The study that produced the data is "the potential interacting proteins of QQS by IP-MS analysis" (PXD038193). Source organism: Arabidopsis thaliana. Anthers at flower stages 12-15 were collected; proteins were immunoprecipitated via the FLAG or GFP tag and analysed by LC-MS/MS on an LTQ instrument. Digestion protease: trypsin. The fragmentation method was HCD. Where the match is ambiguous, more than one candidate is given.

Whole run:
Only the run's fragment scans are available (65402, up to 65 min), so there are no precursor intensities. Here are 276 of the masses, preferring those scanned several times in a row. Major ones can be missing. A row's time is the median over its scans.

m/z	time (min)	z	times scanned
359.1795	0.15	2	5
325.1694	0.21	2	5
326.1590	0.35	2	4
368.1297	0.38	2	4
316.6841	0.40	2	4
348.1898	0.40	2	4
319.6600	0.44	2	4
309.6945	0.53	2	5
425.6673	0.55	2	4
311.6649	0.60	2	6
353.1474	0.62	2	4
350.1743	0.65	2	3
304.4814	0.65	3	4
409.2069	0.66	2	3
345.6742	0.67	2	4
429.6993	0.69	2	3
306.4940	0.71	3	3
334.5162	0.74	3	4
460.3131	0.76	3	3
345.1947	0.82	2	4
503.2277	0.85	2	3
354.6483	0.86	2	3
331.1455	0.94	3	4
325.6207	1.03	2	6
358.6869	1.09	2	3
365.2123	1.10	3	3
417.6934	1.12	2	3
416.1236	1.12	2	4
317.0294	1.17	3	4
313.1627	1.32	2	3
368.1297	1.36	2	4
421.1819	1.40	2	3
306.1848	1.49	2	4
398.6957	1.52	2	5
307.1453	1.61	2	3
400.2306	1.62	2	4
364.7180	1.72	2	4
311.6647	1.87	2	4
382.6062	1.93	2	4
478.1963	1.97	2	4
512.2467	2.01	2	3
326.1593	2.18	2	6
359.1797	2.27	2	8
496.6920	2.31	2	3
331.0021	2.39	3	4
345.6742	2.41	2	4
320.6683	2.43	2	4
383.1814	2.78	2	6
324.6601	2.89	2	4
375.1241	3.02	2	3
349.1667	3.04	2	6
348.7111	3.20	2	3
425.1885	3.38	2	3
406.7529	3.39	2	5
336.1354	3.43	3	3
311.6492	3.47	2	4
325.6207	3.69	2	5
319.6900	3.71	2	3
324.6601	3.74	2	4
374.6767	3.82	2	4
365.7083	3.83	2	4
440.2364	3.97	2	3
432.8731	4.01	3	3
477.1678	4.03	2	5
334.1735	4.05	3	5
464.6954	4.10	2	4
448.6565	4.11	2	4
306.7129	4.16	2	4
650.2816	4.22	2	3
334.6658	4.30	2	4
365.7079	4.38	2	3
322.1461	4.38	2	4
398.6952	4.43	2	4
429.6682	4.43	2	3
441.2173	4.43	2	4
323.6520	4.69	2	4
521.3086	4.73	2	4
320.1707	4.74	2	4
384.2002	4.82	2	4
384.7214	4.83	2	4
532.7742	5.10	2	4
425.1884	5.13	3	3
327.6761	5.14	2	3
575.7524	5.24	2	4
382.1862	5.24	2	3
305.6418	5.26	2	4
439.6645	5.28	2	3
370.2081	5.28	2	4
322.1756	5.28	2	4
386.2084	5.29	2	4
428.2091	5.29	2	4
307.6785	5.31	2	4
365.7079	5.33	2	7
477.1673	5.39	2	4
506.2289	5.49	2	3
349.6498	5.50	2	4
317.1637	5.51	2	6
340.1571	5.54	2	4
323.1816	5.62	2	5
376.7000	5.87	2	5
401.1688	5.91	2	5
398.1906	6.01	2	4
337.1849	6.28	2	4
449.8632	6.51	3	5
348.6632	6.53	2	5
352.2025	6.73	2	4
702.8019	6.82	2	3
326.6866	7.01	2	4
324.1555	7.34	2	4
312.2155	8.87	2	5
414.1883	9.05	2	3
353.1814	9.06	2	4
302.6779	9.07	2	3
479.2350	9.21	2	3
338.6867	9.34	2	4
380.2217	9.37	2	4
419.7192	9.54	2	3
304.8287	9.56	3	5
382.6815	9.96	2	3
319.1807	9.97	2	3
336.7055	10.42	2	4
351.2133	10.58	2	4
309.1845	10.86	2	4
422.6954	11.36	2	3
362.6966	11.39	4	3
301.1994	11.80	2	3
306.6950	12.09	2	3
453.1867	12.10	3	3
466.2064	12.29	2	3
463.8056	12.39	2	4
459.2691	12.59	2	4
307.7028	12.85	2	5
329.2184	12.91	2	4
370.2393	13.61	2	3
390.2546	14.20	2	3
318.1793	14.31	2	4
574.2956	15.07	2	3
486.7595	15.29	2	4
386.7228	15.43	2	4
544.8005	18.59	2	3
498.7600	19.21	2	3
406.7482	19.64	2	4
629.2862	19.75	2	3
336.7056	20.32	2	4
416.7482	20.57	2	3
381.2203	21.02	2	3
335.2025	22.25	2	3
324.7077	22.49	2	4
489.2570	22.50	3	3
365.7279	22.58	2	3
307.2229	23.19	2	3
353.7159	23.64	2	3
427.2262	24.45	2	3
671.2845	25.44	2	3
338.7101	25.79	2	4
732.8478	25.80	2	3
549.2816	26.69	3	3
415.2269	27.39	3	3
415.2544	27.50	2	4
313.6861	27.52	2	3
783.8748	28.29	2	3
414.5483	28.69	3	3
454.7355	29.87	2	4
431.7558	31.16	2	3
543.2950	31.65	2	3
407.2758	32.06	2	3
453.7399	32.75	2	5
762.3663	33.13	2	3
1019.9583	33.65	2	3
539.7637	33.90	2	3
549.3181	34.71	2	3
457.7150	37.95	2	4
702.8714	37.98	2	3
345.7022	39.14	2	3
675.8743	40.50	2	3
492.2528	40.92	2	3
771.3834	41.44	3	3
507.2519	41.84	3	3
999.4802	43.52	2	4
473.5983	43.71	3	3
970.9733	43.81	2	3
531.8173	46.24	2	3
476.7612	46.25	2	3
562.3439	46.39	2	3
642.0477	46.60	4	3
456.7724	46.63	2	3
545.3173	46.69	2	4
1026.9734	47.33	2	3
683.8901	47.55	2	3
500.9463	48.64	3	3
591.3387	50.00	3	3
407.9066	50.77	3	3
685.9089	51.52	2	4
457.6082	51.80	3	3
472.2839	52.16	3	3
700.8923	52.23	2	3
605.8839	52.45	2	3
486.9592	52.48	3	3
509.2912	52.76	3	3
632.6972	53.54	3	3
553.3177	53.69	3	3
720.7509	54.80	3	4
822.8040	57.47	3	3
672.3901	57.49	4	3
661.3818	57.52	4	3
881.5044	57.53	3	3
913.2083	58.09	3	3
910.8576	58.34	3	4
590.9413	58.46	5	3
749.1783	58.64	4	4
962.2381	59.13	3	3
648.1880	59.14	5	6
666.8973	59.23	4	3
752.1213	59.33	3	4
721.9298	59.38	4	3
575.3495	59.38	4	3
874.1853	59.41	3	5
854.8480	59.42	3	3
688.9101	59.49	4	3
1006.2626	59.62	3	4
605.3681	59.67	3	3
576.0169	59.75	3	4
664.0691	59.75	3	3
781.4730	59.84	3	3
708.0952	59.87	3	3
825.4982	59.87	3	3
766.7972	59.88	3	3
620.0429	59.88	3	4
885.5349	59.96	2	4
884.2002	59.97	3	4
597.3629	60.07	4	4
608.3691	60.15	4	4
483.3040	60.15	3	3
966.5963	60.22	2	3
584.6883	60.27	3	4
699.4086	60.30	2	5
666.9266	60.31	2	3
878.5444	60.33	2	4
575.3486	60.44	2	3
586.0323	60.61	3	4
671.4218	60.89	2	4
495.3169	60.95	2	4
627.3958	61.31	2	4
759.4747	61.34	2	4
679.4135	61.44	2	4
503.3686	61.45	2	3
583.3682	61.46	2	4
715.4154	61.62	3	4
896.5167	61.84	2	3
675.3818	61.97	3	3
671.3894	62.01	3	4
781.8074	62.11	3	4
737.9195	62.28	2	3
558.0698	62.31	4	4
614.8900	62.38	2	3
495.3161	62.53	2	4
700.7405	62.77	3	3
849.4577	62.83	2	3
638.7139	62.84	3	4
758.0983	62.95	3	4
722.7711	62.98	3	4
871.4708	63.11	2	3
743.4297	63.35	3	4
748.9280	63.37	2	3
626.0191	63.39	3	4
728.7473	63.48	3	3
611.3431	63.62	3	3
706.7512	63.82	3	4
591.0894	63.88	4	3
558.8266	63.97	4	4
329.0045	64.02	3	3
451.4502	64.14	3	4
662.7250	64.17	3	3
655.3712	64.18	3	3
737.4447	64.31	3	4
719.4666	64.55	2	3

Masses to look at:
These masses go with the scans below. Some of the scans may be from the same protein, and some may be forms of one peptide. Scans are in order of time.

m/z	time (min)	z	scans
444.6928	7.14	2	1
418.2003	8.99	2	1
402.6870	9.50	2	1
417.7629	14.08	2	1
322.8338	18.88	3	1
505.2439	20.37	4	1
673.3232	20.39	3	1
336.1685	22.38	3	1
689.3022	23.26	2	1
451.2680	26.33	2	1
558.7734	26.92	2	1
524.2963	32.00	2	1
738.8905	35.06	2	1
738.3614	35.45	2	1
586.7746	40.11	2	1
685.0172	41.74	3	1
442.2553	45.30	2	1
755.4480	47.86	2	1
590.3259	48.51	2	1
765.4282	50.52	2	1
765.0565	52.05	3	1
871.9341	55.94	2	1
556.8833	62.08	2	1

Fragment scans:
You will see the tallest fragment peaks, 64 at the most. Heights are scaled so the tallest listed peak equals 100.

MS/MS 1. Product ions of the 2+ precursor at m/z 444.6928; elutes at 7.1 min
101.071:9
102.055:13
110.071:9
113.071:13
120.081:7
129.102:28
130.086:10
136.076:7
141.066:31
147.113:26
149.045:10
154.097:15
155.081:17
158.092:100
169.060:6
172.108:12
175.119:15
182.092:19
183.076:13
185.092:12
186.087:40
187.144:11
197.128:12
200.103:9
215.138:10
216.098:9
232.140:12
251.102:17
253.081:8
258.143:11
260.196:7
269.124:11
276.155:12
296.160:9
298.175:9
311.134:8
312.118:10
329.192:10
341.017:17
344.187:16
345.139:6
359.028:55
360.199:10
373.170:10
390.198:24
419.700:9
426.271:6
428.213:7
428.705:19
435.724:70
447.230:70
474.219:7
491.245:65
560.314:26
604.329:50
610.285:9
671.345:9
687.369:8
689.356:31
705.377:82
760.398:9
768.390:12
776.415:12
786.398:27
Annotation: -
Top hit: none found

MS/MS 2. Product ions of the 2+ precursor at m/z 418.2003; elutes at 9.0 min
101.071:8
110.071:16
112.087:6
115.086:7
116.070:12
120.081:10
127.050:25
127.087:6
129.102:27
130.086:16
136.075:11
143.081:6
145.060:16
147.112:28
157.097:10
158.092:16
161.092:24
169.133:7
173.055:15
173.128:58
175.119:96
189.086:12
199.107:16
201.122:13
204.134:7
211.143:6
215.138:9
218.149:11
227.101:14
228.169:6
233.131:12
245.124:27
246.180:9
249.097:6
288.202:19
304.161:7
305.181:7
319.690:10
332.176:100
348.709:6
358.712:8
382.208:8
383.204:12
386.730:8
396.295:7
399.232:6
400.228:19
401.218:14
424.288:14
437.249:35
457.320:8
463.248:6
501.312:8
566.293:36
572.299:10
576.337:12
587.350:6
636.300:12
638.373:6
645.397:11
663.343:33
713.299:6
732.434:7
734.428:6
Annotation: y_1 +R = 175.119, y_3 +YV = 437.249, y_4 +E = 566.293, y_5 +P = 663.343, y_5^2 = 332.176, b_2 +GD = 173.055, y_1-17 = 158.092, a_2 = 145.060, immonium R-17 = 112.087, immonium Y = 136.075
Top hit: GDPEYVR 90%

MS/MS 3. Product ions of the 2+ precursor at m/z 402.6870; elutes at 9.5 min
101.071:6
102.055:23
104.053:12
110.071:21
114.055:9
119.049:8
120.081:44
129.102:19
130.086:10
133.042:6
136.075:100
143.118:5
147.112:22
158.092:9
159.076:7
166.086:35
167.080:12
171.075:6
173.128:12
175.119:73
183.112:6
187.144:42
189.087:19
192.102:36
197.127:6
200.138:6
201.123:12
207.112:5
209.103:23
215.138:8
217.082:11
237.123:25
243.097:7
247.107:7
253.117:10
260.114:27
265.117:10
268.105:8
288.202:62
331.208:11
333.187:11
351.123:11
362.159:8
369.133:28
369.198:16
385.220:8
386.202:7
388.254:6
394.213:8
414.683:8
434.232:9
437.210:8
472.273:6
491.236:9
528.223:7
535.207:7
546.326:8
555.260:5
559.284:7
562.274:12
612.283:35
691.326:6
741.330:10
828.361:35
Annotation: y_1 +R = 175.119, y_3 +GV = 331.208, y_4 +C(cam) = 491.236, y_5 +A = 562.274, y_6 +E = 691.326, b_1 +(ac)-A = 114.055, b_2 +E = 243.097, y_1-17 = 158.092, immonium E = 102.055, immonium C(cam) = 133.042
Top hit: (ac)-AEAC(cam)GVR 90%

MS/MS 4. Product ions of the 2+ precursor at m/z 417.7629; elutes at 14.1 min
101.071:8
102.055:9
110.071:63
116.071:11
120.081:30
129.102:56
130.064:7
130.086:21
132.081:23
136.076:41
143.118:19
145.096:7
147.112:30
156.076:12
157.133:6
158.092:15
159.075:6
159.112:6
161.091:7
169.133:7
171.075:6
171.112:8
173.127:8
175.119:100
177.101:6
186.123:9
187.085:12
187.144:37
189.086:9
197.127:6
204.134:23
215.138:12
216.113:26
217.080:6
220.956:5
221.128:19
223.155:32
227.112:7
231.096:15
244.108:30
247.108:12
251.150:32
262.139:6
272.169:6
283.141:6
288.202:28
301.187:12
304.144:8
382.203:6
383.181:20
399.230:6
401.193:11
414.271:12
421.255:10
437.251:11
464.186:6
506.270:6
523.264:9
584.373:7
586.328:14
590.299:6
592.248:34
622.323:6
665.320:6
Annotation: y_1 +K = 147.112, y_2 +G = 204.134, y_4 +PL = 414.271, y_6 +VA = 584.373, b_2 +HL = 251.150, b_4 +VA = 421.255, y_1-18 = 129.102, y_1-17 = 130.086, y_2-18 = 186.123, a_2 = 223.155, immonium H = 110.071
Top hit: HLVAPLGK 99%

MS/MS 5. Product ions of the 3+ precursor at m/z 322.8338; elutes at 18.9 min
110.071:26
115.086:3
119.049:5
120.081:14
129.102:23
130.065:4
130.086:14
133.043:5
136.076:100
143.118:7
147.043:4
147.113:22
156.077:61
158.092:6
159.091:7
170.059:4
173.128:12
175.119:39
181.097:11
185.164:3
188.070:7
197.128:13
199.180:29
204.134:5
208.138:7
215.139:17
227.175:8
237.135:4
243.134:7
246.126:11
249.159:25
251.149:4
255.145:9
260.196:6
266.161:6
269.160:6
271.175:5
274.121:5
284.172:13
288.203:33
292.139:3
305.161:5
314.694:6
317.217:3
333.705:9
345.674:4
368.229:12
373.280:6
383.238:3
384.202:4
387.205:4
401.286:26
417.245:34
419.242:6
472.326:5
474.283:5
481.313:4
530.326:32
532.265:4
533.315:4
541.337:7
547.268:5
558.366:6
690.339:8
Annotation: y_1 +K = 147.113, y_2 +H = 284.172, y_3 +V = 383.238, y_5 +C(cam)F = 690.339, y_5^2 = 345.674, y_1-18 = 129.102, y_1-17 = 130.086, y_2-18 = 266.161, a_2 = 249.159, int. FVH = 384.202, immonium H = 110.071, immonium F = 120.081, immonium C(cam) = 133.043, immonium Y = 136.076
Top hit: LYC(cam)FVHK 90%

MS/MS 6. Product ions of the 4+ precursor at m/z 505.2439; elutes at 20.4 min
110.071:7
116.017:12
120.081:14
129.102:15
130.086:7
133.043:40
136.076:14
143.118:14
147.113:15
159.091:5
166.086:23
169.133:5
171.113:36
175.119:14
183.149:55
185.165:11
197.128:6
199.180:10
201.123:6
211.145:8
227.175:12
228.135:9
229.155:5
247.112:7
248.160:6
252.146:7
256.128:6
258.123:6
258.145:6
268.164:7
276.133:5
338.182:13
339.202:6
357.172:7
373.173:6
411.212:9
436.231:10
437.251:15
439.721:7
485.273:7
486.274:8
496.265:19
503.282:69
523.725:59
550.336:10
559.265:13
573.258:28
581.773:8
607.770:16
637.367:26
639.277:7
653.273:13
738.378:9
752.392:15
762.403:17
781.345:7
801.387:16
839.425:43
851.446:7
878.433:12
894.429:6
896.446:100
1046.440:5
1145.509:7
Annotation: y_1 +K = 147.113, y_2 +T = 248.160, y_5 +PGT = 503.282, y_5^2 = 252.146, b_2 +AW = 258.123, b_9 = 1046.440, b_9^2 = 523.725, b_10 +V = 1145.509, b_10^2 = 573.258, b_11^2 +C(cam) = 653.273, y_1-18 = 129.102, y_1-17 = 130.086, y_5-18 = 485.273, int. PGT = 256.128, int. IPG = 268.164, immonium H = 110.071, immonium C(cam) = 133.043, immonium W = 159.091
Top hit: AWVHHQGDDVC(cam)PIPGTTK 90%

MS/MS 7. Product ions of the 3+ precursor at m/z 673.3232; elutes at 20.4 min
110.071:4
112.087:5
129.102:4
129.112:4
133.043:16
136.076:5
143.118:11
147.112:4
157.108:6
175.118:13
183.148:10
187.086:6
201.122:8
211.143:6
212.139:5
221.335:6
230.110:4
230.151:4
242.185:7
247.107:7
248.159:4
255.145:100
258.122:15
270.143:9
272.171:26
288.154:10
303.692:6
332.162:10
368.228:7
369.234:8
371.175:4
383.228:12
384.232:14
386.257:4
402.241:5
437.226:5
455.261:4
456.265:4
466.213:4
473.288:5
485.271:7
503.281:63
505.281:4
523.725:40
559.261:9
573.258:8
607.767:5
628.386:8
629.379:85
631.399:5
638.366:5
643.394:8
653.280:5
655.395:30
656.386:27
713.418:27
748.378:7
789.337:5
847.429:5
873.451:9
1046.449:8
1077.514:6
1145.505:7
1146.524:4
Same neutral mass as scan 6, in a different charge state and at about the same time. The peaks in common include that scan's b_9, b_9^2, b_10, b_10^2, b_11^2, y_1, y_2 and y_5.
Annotation: y_1 +K = 147.112, y_2 +T = 248.159, y_5 +PGT = 503.281, y_7 +PI = 713.418, y_8 +C(cam) = 873.451, y_8^2 = 437.226, b_2 +AW = 258.122, b_8^2 = 466.213, b_9 +D = 1046.449, b_9^2 = 523.725, b_10 +V = 1145.505, b_10^2 = 573.258, b_11^2 +C(cam) = 653.280, y_1-18 = 129.102, y_2-18 = 230.151, y_5-18 = 485.271, int. C(cam)PI = 371.175, immonium H = 110.071, immonium C(cam) = 133.043
Top hit: AWVHHQGDDVC(cam)PIPGTTK 90%

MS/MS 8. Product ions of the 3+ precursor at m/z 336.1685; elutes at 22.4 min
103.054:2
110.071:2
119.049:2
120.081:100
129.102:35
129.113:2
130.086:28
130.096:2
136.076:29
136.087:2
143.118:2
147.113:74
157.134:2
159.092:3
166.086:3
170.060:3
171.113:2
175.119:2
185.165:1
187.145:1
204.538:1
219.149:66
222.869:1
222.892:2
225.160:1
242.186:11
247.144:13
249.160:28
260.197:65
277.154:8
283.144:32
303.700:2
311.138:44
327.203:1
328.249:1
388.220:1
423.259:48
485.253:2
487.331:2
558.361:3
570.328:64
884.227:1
Annotation: -
Top hit: no confident match

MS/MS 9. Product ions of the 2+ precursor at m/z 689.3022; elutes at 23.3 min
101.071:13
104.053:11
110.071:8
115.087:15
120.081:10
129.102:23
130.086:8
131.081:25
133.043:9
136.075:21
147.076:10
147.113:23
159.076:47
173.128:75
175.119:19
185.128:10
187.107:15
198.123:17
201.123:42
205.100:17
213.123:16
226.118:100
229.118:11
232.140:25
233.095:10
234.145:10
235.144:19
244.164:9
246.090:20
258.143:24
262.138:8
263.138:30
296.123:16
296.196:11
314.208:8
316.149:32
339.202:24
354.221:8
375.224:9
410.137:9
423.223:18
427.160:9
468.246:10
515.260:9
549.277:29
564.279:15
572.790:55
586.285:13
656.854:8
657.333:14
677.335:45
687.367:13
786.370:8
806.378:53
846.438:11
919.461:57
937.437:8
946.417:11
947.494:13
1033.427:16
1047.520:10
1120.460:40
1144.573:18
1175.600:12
Annotation: y_1 +K = 147.113, y_3 +FE = 423.223, y_4 +Y = 586.285, y_6 +EA = 786.370, y_8 +SC(cam) = 1033.427, y_9 +S = 1120.460, b_2 +SA = 159.076, b_3 +V = 258.143, y_1-18 = 129.102, y_1-17 = 130.086, a_2 = 131.081, immonium F = 120.081, immonium C(cam) = 133.043, immonium Y = 136.075
Top hit: SAVSSC(cam)EAYFEK 99%

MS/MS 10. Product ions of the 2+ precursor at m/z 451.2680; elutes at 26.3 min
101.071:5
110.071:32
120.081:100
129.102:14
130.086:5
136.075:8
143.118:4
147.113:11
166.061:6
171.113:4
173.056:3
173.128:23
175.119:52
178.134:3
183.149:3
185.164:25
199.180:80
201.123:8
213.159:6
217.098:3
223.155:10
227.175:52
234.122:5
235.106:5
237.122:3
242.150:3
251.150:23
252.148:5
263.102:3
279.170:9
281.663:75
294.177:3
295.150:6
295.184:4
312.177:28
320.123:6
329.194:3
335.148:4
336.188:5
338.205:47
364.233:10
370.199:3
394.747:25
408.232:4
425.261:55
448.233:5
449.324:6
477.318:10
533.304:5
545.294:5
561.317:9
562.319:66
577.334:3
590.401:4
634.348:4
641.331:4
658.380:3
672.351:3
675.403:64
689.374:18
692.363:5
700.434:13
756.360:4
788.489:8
Annotation: y_1 +R = 175.119, y_2 +C(cam) = 335.148, y_3 +L = 448.233, y_4 +I = 561.317, y_5 +Q = 689.374, b_2 +VI = 213.159, y_5-17 = 672.351, a_2 = 185.164, immonium Q = 101.071
Top hit: VIQILC(cam)R 90%

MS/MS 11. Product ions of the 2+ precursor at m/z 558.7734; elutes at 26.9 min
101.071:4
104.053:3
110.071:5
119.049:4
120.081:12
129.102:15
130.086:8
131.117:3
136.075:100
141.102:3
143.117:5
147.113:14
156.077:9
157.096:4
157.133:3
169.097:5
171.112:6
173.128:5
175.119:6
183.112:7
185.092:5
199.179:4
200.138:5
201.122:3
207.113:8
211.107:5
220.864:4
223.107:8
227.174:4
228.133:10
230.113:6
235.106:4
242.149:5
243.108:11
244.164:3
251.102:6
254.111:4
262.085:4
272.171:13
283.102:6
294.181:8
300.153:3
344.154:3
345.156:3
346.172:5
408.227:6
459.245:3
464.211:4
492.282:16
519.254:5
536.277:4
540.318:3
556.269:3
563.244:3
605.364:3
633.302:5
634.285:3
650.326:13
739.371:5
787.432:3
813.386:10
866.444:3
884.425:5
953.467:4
Annotation: y_1 +K = 147.113, y_2 +F = 294.181, y_4 +PT = 492.282, y_5 +I = 605.364, y_7 +NM(ox) = 866.444, y_8 +S = 953.467, b_2 +YS = 251.102, y_1-18 = 129.102, y_1-17 = 130.086, a_2 = 223.107, int. NM(ox) = 262.085, immonium M = 104.053, immonium F = 120.081, immonium Y = 136.075
Top hit: YSNM(ox)IPTFK 99%

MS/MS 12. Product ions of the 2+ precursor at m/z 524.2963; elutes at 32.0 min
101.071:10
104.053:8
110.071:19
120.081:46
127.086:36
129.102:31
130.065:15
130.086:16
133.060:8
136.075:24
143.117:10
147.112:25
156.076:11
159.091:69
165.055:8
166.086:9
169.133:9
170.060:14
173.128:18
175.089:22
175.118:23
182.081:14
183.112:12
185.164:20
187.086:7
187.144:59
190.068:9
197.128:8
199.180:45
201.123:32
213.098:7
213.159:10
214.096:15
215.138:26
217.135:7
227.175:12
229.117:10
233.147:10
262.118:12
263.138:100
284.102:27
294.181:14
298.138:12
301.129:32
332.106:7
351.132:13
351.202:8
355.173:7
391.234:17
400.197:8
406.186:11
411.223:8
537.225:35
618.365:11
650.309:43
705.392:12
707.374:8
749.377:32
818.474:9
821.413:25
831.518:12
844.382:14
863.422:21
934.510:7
Annotation: y_1 +K = 147.112, y_2 +F = 294.181, y_3 +G = 351.202, y_6 +DIQ = 707.374, y_7 +N = 821.413, b_2 +LL = 227.175, y_1-18 = 129.102, y_1-17 = 130.086, a_2 = 199.180, immonium Q = 101.071, immonium F = 120.081
Top hit: LLNDIQGFK 99%

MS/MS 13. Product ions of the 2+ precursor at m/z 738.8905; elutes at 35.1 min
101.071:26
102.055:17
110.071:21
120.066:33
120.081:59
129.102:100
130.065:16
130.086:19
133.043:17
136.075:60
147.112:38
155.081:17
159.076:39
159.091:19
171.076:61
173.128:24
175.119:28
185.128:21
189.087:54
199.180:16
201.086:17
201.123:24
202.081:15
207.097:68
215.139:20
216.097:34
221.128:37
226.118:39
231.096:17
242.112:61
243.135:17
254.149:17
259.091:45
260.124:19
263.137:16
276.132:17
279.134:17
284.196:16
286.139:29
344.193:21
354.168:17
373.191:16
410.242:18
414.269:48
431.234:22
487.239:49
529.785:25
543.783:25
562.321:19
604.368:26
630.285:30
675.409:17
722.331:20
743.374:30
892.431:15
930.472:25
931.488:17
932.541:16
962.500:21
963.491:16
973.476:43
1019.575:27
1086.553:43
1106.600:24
Annotation: y_1 +T = 120.066, y_2 +S = 207.097, b_2 +TN = 216.097, b_3 +K = 344.193, b_8 = 973.476, b_8^2 = 487.239, b_9 +I = 1086.553, b_9^2 = 543.783, y_1-18 = 102.055, y_2-18 = 189.087, y_3-18 = 260.124, int. PQFQE = 630.285, int. PQFQEI = 743.374, immonium Q = 101.071, immonium F = 120.081
Top hit: TNKPQFQEIIAST 99%

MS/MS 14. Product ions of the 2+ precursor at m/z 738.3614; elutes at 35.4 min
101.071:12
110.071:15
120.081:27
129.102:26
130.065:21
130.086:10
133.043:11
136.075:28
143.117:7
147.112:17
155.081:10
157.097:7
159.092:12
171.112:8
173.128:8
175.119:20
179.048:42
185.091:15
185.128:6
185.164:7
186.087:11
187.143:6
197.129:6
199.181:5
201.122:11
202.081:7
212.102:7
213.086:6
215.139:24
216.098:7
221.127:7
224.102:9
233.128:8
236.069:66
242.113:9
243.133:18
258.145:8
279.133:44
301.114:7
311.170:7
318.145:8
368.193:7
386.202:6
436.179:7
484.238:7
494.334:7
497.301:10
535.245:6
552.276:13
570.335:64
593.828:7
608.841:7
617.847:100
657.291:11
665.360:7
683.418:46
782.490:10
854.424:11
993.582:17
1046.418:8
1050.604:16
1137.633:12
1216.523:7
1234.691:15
Annotation: y_1 +C(cam) = 179.048, y_2 +G = 236.069, b_2 +LG = 171.112, b_3 +S = 258.145, b_4 +Q = 386.202, b_4-18 = 368.193, b_9-17 = 854.424, a_2 = 143.117, immonium Q = 101.071, immonium C(cam) = 133.043
Top hit: LGSQGLEVSAQGLGC(cam) 80%; none of these 20%

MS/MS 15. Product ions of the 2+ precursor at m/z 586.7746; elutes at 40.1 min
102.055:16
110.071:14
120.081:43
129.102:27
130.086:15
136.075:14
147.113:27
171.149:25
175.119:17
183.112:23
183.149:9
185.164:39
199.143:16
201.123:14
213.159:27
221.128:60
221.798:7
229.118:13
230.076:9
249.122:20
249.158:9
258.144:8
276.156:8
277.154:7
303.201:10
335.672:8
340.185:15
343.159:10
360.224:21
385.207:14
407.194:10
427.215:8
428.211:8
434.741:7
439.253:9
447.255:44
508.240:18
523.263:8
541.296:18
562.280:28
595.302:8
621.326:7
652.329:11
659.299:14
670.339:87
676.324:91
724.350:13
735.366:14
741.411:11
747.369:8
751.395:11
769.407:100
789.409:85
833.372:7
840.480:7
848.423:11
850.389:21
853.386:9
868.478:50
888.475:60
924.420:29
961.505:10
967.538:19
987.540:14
Annotation: y_1 +R = 175.119, y_4 +FLC(cam) = 595.302, y_5 +E = 724.350, y_6 +E = 853.386, y_7 +A = 924.420, b_2 +TF = 249.122, a_2 = 221.128, immonium E = 102.055, immonium F = 120.081
Top hit: TFAEEFLC(cam)R 90%
Probable second peptide in the scan: KDSPLEVVVLNDSGGVK (3+), giving y_1 = 147.113, y_3 = 303.201, y_4 = 360.224, b_4 = 428.211, y_5 = 447.255, b_5 = 541.296, y_6 = 562.280, b_6 = 670.339, y_7 = 676.324, b_7 = 769.407, y_8 = 789.409, b_8 = 868.478, y_9 = 888.475, b_9 = 967.538, y_10 = 987.540

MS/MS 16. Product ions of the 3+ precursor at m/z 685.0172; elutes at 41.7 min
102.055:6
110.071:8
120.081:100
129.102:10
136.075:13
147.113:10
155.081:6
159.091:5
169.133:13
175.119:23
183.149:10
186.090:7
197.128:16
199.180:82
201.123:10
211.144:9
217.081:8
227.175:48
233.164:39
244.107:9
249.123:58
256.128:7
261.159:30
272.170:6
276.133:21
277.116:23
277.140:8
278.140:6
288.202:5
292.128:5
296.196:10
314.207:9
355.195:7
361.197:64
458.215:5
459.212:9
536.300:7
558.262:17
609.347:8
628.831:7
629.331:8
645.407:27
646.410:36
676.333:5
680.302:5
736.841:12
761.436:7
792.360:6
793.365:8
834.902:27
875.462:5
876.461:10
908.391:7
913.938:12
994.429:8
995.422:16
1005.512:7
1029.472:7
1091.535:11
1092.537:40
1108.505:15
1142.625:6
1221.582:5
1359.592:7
Annotation: y_1 +R = 175.119, y_2 +W = 361.197, y_8 = 1029.472, y_11 +NTD = 1359.592, y_11^2 = 680.302, y_12^2 +I = 736.841, y_14^2 +PV = 834.902, y_16^2 +SA = 913.938, b_2 +IL = 227.175, b_3 +S = 314.207, y_3-18 = 458.215, b_3-18 = 296.196, a_2 = 199.180, int. SAP = 256.128, int. SAPV = 355.195, immonium E = 102.055, immonium H = 110.071, immonium W = 159.091
Top hit: ILSAPVINTDHESSLDWR 99%

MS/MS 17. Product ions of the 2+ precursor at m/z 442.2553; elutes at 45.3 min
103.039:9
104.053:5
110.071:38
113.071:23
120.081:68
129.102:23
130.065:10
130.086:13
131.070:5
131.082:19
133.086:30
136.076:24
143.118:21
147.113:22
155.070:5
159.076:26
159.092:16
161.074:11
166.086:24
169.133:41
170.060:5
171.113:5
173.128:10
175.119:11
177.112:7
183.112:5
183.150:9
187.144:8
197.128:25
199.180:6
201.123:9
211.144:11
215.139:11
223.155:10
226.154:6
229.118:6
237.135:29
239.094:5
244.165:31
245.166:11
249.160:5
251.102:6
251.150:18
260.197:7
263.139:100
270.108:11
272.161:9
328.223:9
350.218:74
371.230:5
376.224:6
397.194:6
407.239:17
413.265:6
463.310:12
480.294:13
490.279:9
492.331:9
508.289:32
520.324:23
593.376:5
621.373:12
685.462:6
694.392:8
Annotation: y_1 +F = 166.086, y_2 +P = 263.139, y_3 +I = 376.224, b_2 +TG = 159.076, b_3 +I = 272.161, b_4 +V = 371.230, b_5 +H = 508.289, b_6 +I = 621.373, b_5-18 = 490.279, a_2 = 131.082, a_3 = 244.165, a_5 = 480.294, a_6 = 593.376, int. IVH = 350.218, int. GIVH = 407.239, immonium H = 110.071, immonium F = 120.081, a_3+i = 245.166
Top hit: TGIVHIPF 98%

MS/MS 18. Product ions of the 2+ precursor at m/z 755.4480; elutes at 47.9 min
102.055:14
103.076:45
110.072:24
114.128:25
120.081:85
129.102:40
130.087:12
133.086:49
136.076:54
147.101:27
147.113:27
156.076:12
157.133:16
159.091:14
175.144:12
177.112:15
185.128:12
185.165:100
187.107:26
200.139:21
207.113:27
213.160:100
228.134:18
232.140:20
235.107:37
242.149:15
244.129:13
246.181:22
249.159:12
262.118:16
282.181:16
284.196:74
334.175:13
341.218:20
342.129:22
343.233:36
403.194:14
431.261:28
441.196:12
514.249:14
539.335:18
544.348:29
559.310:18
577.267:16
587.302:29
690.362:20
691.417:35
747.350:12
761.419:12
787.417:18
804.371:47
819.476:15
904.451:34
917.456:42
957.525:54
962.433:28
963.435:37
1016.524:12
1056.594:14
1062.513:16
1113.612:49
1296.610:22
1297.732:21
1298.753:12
Annotation: y_1 +K = 147.113, y_2 +V = 246.181, y_3 +P = 343.233, y_5 +SE = 559.310, y_7 +EV = 787.417, y_9 +GL = 957.525, y_10 +V = 1056.594, y_11 +G = 1113.612, y_13 +AL = 1297.732, b_2 +LV = 213.160, b_3 +A = 284.196, y_1-18 = 129.102, y_1-17 = 130.087, a_2 = 185.165, int. ALG = 242.149, int. VALG = 341.218, immonium E = 102.055
Top hit: LVALGVGLEVSEPVK 99%

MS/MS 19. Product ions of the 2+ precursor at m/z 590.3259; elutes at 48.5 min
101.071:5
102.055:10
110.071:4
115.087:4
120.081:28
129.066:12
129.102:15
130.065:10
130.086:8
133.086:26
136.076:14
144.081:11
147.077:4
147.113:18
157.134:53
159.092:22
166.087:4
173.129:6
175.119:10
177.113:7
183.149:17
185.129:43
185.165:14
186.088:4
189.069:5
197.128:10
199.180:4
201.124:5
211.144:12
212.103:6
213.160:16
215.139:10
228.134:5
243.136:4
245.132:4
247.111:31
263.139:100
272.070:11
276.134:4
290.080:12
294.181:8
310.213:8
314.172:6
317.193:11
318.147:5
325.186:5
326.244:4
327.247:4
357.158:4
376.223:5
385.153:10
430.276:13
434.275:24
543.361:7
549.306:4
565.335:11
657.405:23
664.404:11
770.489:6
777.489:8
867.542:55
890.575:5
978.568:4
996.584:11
Annotation: y_1 +K = 147.113, y_2 +F = 294.181, y_5 +GTL = 565.335, y_6 +V = 664.404, y_7 +I = 777.489, y_8 +I = 890.575, b_2 +EC(cam) = 290.080, y_1-18 = 129.102, y_1-17 = 130.086, b_2-18 = 272.070, b_3-18 = 385.153, a_1 = 102.055, immonium F = 120.081
Top hit: EC(cam)IIVGTLFK 99%
Probable second peptide in the scan: ALEPINLLAAR (2+), giving y_1 = 175.119, b_2 = 185.129, b_3 = 314.172, y_3 = 317.193, y_4 = 430.276, y_5 = 543.361, y_6 = 657.405, y_7 = 770.489, y_8 = 867.542, y_9 = 996.584

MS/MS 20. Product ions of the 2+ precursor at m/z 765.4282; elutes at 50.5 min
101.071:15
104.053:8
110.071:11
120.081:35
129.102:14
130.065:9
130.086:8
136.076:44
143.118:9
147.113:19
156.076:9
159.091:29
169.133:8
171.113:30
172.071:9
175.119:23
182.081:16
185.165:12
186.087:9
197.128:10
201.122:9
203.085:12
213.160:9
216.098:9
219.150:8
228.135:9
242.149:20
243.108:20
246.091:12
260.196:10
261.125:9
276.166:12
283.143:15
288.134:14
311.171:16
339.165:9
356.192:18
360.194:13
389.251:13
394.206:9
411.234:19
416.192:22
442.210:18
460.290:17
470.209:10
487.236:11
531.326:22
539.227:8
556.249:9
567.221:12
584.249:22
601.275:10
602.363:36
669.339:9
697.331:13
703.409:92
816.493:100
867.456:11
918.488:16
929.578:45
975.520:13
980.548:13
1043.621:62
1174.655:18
Annotation: y_1 +R = 175.119, y_2 +T = 276.166, y_3 +L = 389.251, y_4 +A = 460.290, y_5 +A = 531.326, y_6 +A = 602.363, y_7 +T = 703.409, y_8 +L = 816.493, y_9 +L = 929.578, y_10 +N = 1043.621, y_11 +M = 1174.655, b_2 +LG = 171.113, b_3 +A = 242.149, b_4 +N = 356.192, b_5 +M = 487.236, b_6 +N = 601.275, b_4-17 = 339.165, b_5-17 = 470.209, b_6-17 = 584.249, b_7-17 = 697.331, a_2 = 143.118, int. AN = 186.087, int. NL = 228.135, int. GAN = 243.108, int. NM = 246.091, immonium M = 104.053
Top hit: LGANMNLLTAAALTR 99%

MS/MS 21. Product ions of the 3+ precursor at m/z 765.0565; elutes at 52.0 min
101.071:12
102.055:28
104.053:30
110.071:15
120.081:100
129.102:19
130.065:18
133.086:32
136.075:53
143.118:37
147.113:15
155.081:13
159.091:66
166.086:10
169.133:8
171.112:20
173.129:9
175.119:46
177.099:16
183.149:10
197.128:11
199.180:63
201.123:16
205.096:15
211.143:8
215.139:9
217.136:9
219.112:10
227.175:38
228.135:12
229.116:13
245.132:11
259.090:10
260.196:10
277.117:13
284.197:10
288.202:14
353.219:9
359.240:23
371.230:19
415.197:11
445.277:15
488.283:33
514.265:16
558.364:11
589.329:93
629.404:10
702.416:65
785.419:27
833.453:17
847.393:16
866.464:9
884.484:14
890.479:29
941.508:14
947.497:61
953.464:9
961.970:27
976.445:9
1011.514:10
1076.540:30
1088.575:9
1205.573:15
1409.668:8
Annotation: y_1 +R = 175.119, y_2 +I = 288.202, y_3 +A = 359.240, y_4 +E = 488.283, y_5 +T = 589.329, y_6 +L = 702.416, y_7 +M = 833.453, y_8 +G = 890.479, y_9 +G = 947.497, y_10 +E = 1076.540, y_11 +E = 1205.573, y_13 +GF = 1409.668, y_18^2 = 961.970, b_2 +LI = 227.175, b_3 +G = 284.197, b_4 +S = 371.230, b_8 = 785.419, b_9 +V = 884.484, b_10 +G = 941.508, b_11 +F = 1088.575, b_4-18 = 353.219, a_2 = 199.180, int. IG-28 = 143.118, int. PG = 155.081, int. IG = 171.112, int. LT-18 = 197.128, int. GF = 205.096, int. LT = 215.139, int. ML-28 = 217.136, int. ML = 245.132, int. EE = 259.090, int. FE = 277.117, int. PPGY = 415.197, int. PPGYV = 514.265, immonium E = 102.055, immonium M = 104.053, immonium F = 120.081, immonium Y = 136.075
Top hit: LIGSPPGYVGFEEGGMLTEAIR 99%

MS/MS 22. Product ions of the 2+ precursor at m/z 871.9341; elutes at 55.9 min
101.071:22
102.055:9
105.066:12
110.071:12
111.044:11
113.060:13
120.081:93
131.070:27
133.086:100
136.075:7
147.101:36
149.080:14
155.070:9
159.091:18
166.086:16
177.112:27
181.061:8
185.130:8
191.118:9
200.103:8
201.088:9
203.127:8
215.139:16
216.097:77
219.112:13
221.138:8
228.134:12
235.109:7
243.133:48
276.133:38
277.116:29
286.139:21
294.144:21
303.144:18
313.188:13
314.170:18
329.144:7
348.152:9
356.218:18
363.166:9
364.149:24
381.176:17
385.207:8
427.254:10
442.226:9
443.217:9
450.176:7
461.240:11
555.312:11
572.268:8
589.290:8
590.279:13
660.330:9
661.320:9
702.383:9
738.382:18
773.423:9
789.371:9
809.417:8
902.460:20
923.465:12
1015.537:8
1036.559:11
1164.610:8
Annotation: y_1 +F = 166.086, y_2 +Q = 294.144, y_3 +S = 381.176, b_2 +LE = 243.133, b_3 +L = 356.218, b_4 +A = 427.254, b_5 +Q = 555.312, b_6 +F = 702.383, b_7 +A = 773.423, b_8 +E = 902.460, b_9 +L = 1015.537, y_2-18 = 276.133, y_2-17 = 277.116, y_3-18 = 363.166, y_3-17 = 364.149, a_2 = 215.139, int. LAQ = 313.188, int. ELA = 314.170, int. FAE = 348.152, int. ELAQ = 442.226, int. FAEL = 461.240, immonium Q = 101.071, immonium E = 102.055, immonium F = 120.081
Top hit: LELAQFAELEAFSQF 99%

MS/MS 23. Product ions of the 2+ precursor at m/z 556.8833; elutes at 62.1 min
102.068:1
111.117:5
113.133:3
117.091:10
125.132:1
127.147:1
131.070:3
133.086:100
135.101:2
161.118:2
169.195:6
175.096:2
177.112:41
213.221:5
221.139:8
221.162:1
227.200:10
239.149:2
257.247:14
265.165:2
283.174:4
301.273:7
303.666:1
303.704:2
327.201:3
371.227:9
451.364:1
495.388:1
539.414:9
Annotation: -
Top hit: unassigned

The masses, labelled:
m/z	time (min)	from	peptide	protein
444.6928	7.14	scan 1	unknown	-
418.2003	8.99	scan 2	GDPEYVR	At1g60710 (or a close relative)
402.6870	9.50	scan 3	(ac)-AEAC(cam)GVR	At1g60710 (or a close relative)
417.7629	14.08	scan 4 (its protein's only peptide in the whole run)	HLVAPLGK	BRR2C (rests on one peptide)
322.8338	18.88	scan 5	LYC(cam)FVHK	RING-type domain-containing protein (A0A654EU98)
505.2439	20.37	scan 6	AWVHHQGDDVC(cam)PIPGTTK	At1g60710 (or a close relative)
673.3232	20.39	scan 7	AWVHHQGDDVC(cam)PIPGTTK	At1g60710 (or a close relative)
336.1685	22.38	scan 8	unknown	-
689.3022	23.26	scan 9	SAVSSC(cam)EAYFEK	CBSCBS2
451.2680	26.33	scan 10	VIQILC(cam)R	CLPD
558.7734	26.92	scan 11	YSNM(ox)IPTFK	At1g60710
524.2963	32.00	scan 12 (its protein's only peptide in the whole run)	LLNDIQGFK	GA2 (rests on one peptide)
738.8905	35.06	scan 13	TNKPQFQEIIAST	atpA
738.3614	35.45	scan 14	LGSQGLEVSAQGLGC(cam) (uncertain)	At1g60710 (or a close relative), if the peptide is right
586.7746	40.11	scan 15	TFAEEFLC(cam)R	AGM1
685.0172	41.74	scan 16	ILSAPVINTDHESSLDWR	CBSCBS2
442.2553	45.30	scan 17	TGIVHIPF	RPL1
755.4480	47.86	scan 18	LVALGVGLEVSEPVK	CLPD
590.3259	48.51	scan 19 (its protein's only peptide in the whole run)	EC(cam)IIVGTLFK	POLD2 (rests on one peptide)
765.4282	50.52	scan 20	LGANMNLLTAAALTR	CLPD
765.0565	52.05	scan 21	LIGSPPGYVGFEEGGMLTEAIR	CLPD
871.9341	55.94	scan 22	LELAQFAELEAFSQF	atpA
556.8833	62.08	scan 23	unknown	-

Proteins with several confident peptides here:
- Scans 2, 3, 6, 7 and 11: 4 peptides of Probable aldo-keto reductase 4 (At1g60710, Q93ZN2). These scans cover residues 2-8, 103-109, 270-287 and 324-332 of its 345 residues. 3 of the peptides could also come from a close relative. Scan 14 may belong here too.
- Scans 9 and 16: 2 peptides of SNF1-related protein kinase regulatory subunit gamma-1-like (CBSCBS2, Q9CAR3). These scans cover residues 14-25 and 81-98 of its 447 residues.
- Scans 10, 18, 20 and 21: 4 peptides of Chaperone protein ClpD, chloroplastic (CLPD, P42762). These scans cover residues 215-229, 300-306, 705-726 and 857-871 of its 945 residues.
- Scans 13 and 22: 2 peptides of ATP synthase subunit alpha, chloroplastic (atpA, P56757). These scans cover residues 385-399 and 467-479 of its 507 residues.